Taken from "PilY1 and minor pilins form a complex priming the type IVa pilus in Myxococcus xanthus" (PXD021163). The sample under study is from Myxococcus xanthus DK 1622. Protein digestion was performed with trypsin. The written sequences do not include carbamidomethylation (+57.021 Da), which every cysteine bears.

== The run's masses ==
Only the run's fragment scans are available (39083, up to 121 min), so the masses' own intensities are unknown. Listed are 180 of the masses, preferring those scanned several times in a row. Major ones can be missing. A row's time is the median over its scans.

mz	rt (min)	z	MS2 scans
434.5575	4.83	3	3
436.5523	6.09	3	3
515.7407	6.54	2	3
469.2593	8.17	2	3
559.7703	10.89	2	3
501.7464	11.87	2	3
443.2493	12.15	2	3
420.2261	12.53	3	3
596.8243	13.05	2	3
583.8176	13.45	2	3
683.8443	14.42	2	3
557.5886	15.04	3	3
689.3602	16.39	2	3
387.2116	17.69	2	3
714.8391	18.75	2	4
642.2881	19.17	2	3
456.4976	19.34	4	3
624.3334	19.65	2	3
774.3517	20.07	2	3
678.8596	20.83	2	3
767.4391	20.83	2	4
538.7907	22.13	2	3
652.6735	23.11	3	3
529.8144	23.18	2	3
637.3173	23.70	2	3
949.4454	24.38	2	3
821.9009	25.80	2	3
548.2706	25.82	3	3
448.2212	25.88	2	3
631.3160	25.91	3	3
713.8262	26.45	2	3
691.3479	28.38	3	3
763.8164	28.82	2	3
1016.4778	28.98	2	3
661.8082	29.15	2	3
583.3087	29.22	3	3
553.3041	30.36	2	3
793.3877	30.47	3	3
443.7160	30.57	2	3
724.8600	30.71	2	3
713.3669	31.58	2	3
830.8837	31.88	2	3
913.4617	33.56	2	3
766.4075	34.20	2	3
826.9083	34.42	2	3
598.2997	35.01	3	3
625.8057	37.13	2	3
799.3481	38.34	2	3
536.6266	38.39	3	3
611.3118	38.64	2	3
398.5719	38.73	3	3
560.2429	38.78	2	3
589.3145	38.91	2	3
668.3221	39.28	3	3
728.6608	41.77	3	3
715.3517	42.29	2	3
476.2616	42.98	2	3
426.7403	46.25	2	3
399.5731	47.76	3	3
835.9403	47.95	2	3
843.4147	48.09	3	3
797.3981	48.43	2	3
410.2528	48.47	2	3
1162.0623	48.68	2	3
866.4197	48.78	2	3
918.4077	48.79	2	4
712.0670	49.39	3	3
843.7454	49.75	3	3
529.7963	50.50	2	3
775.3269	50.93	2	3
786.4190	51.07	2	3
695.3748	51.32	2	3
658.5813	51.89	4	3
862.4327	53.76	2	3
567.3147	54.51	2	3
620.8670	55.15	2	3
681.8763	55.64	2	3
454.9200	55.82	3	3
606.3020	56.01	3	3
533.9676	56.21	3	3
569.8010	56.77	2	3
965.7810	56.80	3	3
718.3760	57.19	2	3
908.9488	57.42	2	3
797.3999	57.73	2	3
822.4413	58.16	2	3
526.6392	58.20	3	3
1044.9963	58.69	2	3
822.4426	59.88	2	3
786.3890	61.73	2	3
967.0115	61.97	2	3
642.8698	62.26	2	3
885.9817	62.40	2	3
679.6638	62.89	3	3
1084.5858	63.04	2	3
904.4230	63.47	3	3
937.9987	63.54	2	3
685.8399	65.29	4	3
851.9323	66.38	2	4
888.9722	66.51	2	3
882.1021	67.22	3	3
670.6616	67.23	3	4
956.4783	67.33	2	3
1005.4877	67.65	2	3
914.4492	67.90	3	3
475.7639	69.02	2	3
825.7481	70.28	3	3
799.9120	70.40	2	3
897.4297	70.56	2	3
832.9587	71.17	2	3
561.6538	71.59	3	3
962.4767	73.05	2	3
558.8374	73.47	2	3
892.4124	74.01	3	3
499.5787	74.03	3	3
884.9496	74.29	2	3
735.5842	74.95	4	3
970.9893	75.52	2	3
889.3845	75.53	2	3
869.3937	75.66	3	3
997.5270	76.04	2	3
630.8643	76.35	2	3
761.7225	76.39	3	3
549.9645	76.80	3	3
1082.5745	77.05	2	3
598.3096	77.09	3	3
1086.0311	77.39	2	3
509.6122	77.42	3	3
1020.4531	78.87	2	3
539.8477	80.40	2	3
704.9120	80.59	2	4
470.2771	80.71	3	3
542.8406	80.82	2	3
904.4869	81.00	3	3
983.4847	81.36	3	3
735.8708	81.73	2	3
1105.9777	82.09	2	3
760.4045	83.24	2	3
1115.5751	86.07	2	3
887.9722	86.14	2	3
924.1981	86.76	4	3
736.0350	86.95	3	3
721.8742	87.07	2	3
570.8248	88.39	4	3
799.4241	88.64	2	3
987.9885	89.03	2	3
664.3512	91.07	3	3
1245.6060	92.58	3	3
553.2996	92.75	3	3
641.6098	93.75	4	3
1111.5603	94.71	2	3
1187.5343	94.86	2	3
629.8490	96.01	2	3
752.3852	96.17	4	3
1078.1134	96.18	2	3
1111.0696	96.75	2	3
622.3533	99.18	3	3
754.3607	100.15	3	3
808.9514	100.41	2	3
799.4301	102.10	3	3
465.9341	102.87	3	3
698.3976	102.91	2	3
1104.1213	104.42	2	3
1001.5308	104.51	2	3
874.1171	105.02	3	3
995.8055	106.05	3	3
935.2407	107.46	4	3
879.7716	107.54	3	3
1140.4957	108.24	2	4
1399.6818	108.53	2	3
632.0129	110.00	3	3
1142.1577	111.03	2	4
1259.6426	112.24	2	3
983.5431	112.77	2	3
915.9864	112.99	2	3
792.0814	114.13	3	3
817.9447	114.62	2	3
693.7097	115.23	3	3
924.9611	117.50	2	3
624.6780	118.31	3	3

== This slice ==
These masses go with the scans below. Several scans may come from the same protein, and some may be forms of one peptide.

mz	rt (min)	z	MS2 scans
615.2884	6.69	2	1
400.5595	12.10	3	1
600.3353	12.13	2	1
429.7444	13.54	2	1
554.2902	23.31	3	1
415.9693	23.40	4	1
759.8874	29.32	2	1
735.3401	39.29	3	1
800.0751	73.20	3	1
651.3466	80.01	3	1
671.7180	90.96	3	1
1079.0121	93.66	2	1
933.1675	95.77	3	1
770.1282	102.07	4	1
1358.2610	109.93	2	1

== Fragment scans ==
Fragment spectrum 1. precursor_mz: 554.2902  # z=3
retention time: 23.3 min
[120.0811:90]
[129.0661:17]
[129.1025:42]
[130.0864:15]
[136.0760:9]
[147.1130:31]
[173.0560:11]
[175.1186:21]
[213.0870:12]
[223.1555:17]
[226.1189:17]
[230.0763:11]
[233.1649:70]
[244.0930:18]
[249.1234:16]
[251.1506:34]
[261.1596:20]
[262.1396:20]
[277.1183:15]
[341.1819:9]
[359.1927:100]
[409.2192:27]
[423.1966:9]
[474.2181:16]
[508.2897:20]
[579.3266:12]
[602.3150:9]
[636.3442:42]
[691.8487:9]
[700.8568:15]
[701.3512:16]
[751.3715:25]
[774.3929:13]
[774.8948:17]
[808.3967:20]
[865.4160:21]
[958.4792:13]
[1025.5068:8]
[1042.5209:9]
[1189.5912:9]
Best hit: IFEANKDQLKDPDK [0.99]
From: Potassium binding protein Kbp (MXAN_5478, Q1D152)
Peaks accounted for:
ion	m/z
y1	147.1130
y2	262.1396
y3	359.1927
y4	474.2181
y5	602.3150
y8	958.4792
y12(2+)	700.8568
y13(2+)	774.3929
b2	261.1596
y1-18	129.1025
y1-17	130.0864
y3-18	341.1819
b9-17	1042.5209
b12-17(2+)	691.8487
a2	233.1649
int DP	213.0870
int DQ	244.0930
int FE-28	249.1234
int FE	277.1183
F immonium	120.0811
y13(2+) iso1	774.8948

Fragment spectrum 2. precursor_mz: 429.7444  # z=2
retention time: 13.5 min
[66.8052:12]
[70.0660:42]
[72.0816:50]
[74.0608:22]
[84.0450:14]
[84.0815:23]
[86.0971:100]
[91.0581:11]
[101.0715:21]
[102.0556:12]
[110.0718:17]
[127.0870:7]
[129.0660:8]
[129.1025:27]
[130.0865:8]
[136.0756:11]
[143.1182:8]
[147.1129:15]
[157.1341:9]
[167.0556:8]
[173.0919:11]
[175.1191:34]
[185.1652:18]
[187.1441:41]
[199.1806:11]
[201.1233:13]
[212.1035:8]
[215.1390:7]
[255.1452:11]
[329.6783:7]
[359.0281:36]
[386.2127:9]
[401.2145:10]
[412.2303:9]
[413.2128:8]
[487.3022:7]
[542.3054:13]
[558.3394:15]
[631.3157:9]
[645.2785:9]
Best hit: GATAAQLAR [0.99]
From: Xanthine dehydrogenase accessory factor (MXAN_3144, Q1D7M6)
Peaks accounted for:
ion	m/z
y1	175.1191
y4	487.3022
y5	558.3394
b2	129.0660
b3-18	212.1035
a2	101.0715
T immonium	74.0608
Q-17 immonium	84.0450
L/I immonium	86.0971

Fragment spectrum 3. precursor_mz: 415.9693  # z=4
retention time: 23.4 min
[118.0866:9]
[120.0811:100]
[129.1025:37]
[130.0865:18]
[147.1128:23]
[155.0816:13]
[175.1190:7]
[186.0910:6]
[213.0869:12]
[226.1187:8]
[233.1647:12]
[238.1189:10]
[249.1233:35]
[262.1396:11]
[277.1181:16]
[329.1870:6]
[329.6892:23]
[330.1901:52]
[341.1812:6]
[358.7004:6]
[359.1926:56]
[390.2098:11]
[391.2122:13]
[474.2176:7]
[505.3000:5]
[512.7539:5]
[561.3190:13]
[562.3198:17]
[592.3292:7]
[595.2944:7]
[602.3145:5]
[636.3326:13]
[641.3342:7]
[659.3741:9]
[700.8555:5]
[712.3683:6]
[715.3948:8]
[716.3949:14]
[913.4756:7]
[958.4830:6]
The same neutral mass as scan 1, at another charge and at about the same time. The peaks in common include scan 1's y1, y2, y3, y4, y5, y8 and y12(2+).
Best hit: IFEANKDQLKDPDK [0.99]
From: Potassium binding protein Kbp (MXAN_5478, Q1D152)
Peaks accounted for:
ion	m/z
y1	147.1128
y2	262.1396
y3	359.1926
y4	474.2176
y5	602.3145
y6	715.3948
y8	958.4830
y11(2+)	636.3326
y12(2+)	700.8555
y1-18	129.1025
y1-17	130.0865
y3-18	341.1812
a2	233.1647
int DP	213.0869
int FE-28	249.1233
int FE	277.1181
F immonium	120.0811

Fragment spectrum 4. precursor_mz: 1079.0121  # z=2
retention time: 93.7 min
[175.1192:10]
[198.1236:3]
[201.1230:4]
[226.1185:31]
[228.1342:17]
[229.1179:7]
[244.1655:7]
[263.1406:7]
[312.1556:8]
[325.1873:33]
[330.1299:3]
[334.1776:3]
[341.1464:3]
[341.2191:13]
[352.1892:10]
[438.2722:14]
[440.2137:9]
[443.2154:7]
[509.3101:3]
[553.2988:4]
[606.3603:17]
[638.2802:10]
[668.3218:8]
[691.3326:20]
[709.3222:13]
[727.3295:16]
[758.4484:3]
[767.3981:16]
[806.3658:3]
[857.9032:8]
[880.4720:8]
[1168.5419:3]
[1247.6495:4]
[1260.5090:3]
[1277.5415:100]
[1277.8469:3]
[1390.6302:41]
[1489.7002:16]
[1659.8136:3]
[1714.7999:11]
Best hit: LDVDPQVLPNMEDWACVR [0.90]
From: Membrane protein (MXAN_1439, Q1DCC7)
Peaks accounted for:
ion	m/z
y1	175.1192
y5	691.3326
y6	806.3658
y10	1277.5415
y11	1390.6302
y12	1489.7002
y14	1714.7999
y14(2+)	857.9032
b2	229.1179
b4	443.2154
b6	668.3218
b7	767.3981
b8	880.4720
y10-17	1260.5090
a2	201.1230
int PQ-28	198.1236
int PQ	226.1185
int QV	228.1342
int VDP	312.1556
int PQV	325.1873
int DVD	330.1299
int DPQ	341.1464
int QVL	341.2191
int PQVL	438.2722
int VDPQ	440.2137

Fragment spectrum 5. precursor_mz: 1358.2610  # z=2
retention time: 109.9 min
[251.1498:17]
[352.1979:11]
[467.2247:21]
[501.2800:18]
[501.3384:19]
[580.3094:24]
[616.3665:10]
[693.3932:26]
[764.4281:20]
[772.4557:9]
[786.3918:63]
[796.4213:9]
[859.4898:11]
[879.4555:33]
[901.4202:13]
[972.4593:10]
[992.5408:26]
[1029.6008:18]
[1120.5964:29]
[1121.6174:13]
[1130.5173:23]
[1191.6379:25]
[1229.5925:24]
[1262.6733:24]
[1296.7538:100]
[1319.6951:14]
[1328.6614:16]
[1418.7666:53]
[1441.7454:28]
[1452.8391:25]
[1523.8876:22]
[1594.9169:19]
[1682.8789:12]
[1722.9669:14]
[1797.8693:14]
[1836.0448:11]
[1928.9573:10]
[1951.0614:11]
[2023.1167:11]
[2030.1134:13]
Best hit: no peptide assigned

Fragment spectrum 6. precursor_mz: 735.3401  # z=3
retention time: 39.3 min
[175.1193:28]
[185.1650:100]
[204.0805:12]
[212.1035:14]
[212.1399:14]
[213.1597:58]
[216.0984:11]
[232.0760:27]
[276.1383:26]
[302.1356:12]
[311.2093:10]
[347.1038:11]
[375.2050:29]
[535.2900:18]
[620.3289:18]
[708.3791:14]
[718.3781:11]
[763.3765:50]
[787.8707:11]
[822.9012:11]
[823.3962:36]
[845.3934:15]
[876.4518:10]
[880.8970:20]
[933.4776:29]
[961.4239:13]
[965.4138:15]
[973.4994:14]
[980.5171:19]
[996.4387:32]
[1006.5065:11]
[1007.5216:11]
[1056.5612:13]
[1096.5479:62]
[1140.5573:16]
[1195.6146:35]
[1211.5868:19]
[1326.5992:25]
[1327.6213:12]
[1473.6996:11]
Best hit: IVACADTFDACTSTRPYQK [0.99]
From: HAMP domain/HD domain protein (MXAN_2061, Q1DAN3)
Peaks accounted for:
ion	m/z
y4	535.2900
y8	980.5171
y9	1140.5573
y10	1211.5868
y11	1326.5992
y12	1473.6996
y13(2+)	787.8707
y14(2+)	845.3934
y15(2+)	880.8970
y17(2+)	996.4387
b2	213.1597
b17(2+)	965.4138
a2	185.1650
int CAD	347.1038

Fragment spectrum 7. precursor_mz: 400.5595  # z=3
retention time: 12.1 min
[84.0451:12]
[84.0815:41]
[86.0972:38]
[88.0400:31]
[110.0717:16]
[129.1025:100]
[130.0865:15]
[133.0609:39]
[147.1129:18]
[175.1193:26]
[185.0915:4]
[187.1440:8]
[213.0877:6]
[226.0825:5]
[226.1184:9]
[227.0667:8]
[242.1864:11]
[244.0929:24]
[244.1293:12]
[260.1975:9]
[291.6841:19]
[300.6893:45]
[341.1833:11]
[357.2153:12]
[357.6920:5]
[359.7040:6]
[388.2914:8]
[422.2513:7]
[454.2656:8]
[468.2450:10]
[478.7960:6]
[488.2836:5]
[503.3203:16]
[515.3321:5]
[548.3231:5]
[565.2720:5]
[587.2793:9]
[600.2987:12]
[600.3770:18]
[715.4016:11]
Best hit: DQLKDPDKIK [0.99]
From: Potassium binding protein Kbp (MXAN_5478, Q1D152)
Peaks accounted for:
ion	m/z
y1	147.1129
y2	260.1975
y3	388.2914
y4	503.3203
y5	600.3770
y5(2+)	300.6893
y6	715.4016
y7(2+)	422.2513
y8(2+)	478.7960
b2	244.0929
b5	600.2987
y1-18	129.1025
y1-17	130.0865
y2-18	242.1864
y5-18(2+)	291.6841
b2-18	226.0825
b2-17	227.0667
b4-17	468.2450
a1	88.0400
int DP-28	185.0915
int DP	213.0877
int KD	244.1293
int KDP	341.1833
int LKD	357.2153
int LKDP	454.2656
Q-17 immonium	84.0451
K-17 immonium	84.0815
L/I immonium	86.0972

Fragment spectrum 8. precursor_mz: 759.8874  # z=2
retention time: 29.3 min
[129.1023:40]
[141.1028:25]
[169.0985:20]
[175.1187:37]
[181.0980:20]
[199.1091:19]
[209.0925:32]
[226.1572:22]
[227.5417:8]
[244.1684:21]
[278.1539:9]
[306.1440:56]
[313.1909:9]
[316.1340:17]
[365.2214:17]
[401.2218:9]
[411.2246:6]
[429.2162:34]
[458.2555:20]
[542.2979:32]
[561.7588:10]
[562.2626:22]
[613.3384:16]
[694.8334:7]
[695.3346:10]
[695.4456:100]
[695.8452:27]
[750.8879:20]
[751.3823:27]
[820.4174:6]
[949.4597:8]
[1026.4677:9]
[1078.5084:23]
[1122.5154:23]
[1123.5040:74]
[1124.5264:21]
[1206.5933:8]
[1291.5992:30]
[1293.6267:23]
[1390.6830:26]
Best hit: KPSKEEQSFPWR [0.99]
From: LysM domain protein (MXAN_3001, Q1D813)
Peaks accounted for:
ion	m/z
y1	175.1187
y3	458.2555
y6	820.4174
y7	949.4597
y8	1078.5084
y9	1206.5933
y10	1293.6267
y11	1390.6830
y11(2+)	695.8452
b2	226.1572
b3	313.1909
precursor-18(2+)	750.8879
precursor-17(2+)	751.3823

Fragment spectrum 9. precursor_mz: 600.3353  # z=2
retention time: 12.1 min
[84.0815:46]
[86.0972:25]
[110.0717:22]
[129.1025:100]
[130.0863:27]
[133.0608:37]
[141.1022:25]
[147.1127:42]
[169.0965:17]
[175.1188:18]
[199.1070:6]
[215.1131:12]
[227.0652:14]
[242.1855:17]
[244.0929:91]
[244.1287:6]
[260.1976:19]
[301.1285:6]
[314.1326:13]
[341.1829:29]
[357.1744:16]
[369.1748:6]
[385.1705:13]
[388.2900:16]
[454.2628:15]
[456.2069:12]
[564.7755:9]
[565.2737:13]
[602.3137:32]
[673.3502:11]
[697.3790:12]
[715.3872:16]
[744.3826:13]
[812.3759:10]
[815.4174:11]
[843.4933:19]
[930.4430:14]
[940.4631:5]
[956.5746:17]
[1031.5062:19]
The same neutral mass as scan 7, at another charge and at about the same time. Recurring here: that scan's b2, y1, y2, y3 and y6.
Best hit: DQLKDPDKIK [0.99]
From: Potassium binding protein Kbp (MXAN_5478, Q1D152)
Peaks accounted for:
ion	m/z
y1	147.1127
y2	260.1976
y3	388.2900
y6	715.3872
y7	843.4933
y8	956.5746
b2	244.0929
b3	357.1744
b7	812.3759
b8	940.4631
y1-18	129.1025
y1-17	130.0863
y2-18	242.1855
y6-18	697.3790
b2-17	227.0652
int KDP	341.1829
int LKDP	454.2628
K-17 immonium	84.0815
L/I immonium	86.0972
Another precursor seems to contribute: APTDAAAPEAASK (2+), giving b2 169.0965, b4 385.1705, b5 456.2069, y6 602.3137, y7 673.3502, y8 744.3826, y9 815.4174

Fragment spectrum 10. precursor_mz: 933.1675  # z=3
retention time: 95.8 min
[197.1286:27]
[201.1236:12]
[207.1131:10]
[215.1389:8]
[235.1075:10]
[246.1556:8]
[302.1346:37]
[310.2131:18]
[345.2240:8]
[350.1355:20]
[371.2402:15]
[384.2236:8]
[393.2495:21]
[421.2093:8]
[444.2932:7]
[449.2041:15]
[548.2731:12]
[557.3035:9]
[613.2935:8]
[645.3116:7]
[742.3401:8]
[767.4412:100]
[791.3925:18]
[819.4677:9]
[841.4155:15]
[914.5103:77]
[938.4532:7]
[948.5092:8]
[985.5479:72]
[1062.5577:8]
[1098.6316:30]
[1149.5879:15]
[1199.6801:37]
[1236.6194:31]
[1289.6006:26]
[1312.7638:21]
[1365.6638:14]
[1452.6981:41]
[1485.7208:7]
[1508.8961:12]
Best hit: YADVVKDPQGSEPVLTLAFPLGEPVR [0.99]
From: HAMP domain/HD domain protein (MXAN_2061, Q1DAN3)
Peaks accounted for:
ion	m/z
y3	371.2402
y5	557.3035
y7	767.4412
y7(2+)	384.2236
y8	914.5103
y9	985.5479
y10	1098.6316
y11	1199.6801
y12	1312.7638
y14	1508.8961
y15(2+)	819.4677
b2	235.1075
b3	350.1355
b4	449.2041
b5	548.2731
b7	791.3925
b12	1289.6006
b14	1485.7208
a2	207.1131
a4	421.2093
int PV	197.1286
int LT	215.1389
int PVL	310.2131
Another precursor seems to contribute: SVDISESSNEFLDVVAR (2+), giving y2 246.1556, b3 302.1346, y3 345.2240, y4 444.2932, y8 948.5092, y9 1062.5577, y10 1149.5879, y11 1236.6194, y12 1365.6638, y13 1452.6981

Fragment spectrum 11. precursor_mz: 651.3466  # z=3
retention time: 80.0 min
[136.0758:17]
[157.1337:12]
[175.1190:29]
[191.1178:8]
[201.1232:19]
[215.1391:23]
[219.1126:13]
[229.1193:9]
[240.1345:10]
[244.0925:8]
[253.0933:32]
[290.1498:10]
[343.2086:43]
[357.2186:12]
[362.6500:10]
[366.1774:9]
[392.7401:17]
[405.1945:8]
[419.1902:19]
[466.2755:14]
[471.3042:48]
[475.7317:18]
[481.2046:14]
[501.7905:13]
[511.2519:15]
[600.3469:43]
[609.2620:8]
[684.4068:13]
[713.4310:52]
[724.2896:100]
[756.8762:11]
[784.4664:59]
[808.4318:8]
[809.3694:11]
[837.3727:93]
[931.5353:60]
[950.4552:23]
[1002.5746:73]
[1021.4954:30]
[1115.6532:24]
Best hit: HDLDQDIIAFALEKPAR [0.99]
From: Xanthine dehydrogenase accessory factor (MXAN_3144, Q1D7M6)
Peaks accounted for:
ion	m/z
y1	175.1190
y3	343.2086
y4	471.3042
y5	600.3469
y6	713.4310
y6(2+)	357.2186
y7	784.4664
y7(2+)	392.7401
y8	931.5353
y8(2+)	466.2755
y9	1002.5746
y9(2+)	501.7905
y10	1115.6532
b2	253.0933
b3	366.1774
b4	481.2046
b5	609.2620
b6	724.2896
b6(2+)	362.6500
b7	837.3727
b7(2+)	419.1902
b8	950.4552
b8(2+)	475.7317
b9	1021.4954
b9(2+)	511.2519
int AF-28	191.1178
int DL-28	201.1232
int AF	219.1126
int DL	229.1193
int DQ	244.0925
int AFA	290.1498

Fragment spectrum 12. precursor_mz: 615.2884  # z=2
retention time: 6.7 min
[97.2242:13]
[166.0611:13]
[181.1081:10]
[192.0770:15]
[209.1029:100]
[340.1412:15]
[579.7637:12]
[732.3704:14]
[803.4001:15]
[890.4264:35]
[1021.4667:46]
Best hit: AHMSAGASPSASR [0.90]
From: LysM domain protein (MXAN_3001, Q1D813)
Peaks accounted for:
ion	m/z
y8	732.3704
y9	803.4001
y10	890.4264
y11	1021.4667
y12(2+)	579.7637
b2	209.1029
b3	340.1412
a2	181.1081

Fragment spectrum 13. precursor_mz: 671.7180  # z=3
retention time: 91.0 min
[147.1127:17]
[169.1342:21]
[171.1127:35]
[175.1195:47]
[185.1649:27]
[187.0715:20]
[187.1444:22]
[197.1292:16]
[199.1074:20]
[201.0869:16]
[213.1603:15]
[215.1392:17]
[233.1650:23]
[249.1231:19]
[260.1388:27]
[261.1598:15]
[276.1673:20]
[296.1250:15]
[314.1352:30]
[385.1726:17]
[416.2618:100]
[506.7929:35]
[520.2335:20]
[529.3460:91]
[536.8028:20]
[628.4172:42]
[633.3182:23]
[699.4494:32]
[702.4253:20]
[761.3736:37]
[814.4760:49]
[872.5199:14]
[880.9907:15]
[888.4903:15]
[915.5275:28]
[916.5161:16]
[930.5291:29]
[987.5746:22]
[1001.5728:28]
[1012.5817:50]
Best hit: LKAEIFLGEPTDAVLGLAR [0.99]
From: HAMP domain/HD domain protein (MXAN_2061, Q1DAN3)
Peaks accounted for:
ion	m/z
y1	175.1195
y4	416.2618
y5	529.3460
y6	628.4172
y7	699.4494
y8	814.4760
y9	915.5275
y10	1012.5817
y10(2+)	506.7929
b6	702.4253
b8	872.5199
b9	1001.5728
int LG	171.1127
int VL-28	185.1649
int GE	187.0715
int PT	199.1074
int AE	201.0869
int VL	213.1603
int IF-28	233.1650
int IF	261.1598
int PTD-18	296.1250
int PTD	314.1352
int GEPT	385.1726

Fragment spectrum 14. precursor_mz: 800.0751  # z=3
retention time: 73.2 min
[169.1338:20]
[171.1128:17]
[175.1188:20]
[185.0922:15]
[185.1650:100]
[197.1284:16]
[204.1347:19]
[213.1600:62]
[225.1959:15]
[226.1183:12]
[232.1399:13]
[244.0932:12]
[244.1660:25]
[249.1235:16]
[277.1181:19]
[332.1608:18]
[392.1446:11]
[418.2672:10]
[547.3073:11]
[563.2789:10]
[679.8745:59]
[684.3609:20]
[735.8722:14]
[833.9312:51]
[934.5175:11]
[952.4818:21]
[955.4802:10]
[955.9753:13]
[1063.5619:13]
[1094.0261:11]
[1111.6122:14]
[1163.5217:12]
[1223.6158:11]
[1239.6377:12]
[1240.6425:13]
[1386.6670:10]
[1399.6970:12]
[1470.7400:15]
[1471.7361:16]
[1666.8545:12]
Best hit: IVFEDGAPVACQSNLLHETLGK [0.90]
From: DnaJ domain/tetratricopeptide repeat domain protein (MXAN_1145, Q1DD68)
Peaks accounted for:
ion	m/z
y2	204.1347
y4	418.2672
y5	547.3073
y6	684.3609
y10	1111.6122
y12	1399.6970
y13	1470.7400
y13(2+)	735.8722
y15	1666.8545
y15(2+)	833.9312
y18(2+)	955.4802
b2	213.1600
a2	185.1650
int PV-28	169.1338
int VA	171.1128
int PV	197.1284
int GAP	226.1183
int DGA	244.0932
int FE-28	249.1235
int FE	277.1181
int FED	392.1446
y18(2+) iso1	955.9753
y13 iso1	1471.7361

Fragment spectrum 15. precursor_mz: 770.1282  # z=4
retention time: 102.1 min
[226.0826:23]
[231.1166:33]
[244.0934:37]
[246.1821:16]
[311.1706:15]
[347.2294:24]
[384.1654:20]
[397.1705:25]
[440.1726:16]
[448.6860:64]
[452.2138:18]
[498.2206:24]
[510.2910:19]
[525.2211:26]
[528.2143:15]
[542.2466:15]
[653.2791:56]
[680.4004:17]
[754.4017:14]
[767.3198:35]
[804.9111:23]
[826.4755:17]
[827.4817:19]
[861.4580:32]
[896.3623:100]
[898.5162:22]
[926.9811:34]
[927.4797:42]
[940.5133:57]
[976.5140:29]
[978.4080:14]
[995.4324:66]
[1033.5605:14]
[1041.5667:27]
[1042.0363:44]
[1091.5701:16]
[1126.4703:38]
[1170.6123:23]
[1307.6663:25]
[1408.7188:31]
Best hit: HSNWQNEVMVMLTVTHETPYGLYTVK [0.99]
From: Potassium binding protein Kbp (MXAN_5478, Q1D152)
Peaks accounted for:
ion	m/z
y2	246.1821
y3	347.2294
y4	510.2910
y6	680.4004
y8	940.5133
y9	1041.5667
y10	1170.6123
y11	1307.6663
y12	1408.7188
y13(2+)	754.4017
y14(2+)	804.9111
y15(2+)	861.4580
y16(2+)	926.9811
y17(2+)	976.5140
y18(2+)	1042.0363
y19(2+)	1091.5701
b4	525.2211
b5	653.2791
b6	767.3198
b6(2+)	384.1654
b7	896.3623
b7(2+)	448.6860
b8	995.4324
b8(2+)	498.2206
b9	1126.4703
b7-17(2+)	440.1726
b8-17	978.4080
int NE-18	226.0826
int VM	231.1166
int NE	244.0934
y16(2+) iso1	927.4797

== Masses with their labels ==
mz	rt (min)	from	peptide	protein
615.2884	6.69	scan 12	AHMSAGASPSASR	LysM domain protein (Q1D813)
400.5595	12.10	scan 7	DQLKDPDKIK	Potassium binding protein Kbp (Q1D152)
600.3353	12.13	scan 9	DQLKDPDKIK	Potassium binding protein Kbp (Q1D152)
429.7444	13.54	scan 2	GATAAQLAR	Xanthine dehydrogenase accessory factor (Q1D7M6)
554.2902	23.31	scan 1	IFEANKDQLKDPDK	Potassium binding protein Kbp (Q1D152)
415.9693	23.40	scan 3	IFEANKDQLKDPDK	Potassium binding protein Kbp (Q1D152)
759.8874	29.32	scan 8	KPSKEEQSFPWR	LysM domain protein (Q1D813)
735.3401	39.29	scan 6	IVACADTFDACTSTRPYQK	HAMP domain/HD domain protein (Q1DAN3)
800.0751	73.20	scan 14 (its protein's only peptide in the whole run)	IVFEDGAPVACQSNLLHETLGK	DnaJ domain/tetratricopeptide repeat domain protein (Q1DD68) (rests on one peptide)
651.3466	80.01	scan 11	HDLDQDIIAFALEKPAR	Xanthine dehydrogenase accessory factor (Q1D7M6)
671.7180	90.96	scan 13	LKAEIFLGEPTDAVLGLAR	HAMP domain/HD domain protein (Q1DAN3)
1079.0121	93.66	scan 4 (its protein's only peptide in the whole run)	LDVDPQVLPNMEDWACVR	Membrane protein (Q1DCC7) (rests on one peptide)
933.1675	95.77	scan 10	YADVVKDPQGSEPVLTLAFPLGEPVR	HAMP domain/HD domain protein (Q1DAN3)
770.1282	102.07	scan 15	HSNWQNEVMVMLTVTHETPYGLYTVK	Potassium binding protein Kbp (Q1D152)
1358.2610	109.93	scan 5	no label	-

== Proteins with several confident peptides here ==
- Scans 1, 3, 7, 9 and 15: 3 peptides of Potassium binding protein Kbp (MXAN_5478, Q1D152). These scans cover residues 9-34 and 56-71 of its 86 residues.
- Scans 2 and 11: 2 peptides of Xanthine dehydrogenase accessory factor (MXAN_3144, Q1D7M6). These scans cover residues 176-192 and 214-222 of its 278 residues.
- Scans 6, 10 and 13: 3 peptides of HAMP domain/HD domain protein (MXAN_2061, Q1DAN3). These scans cover residues 51-69, 143-168 and 501-519 of its 568 residues.
- Scans 8 and 12: 2 peptides of LysM domain protein (MXAN_3001, Q1D813). These scans cover residues 356-367 and 399-411 of its 411 residues.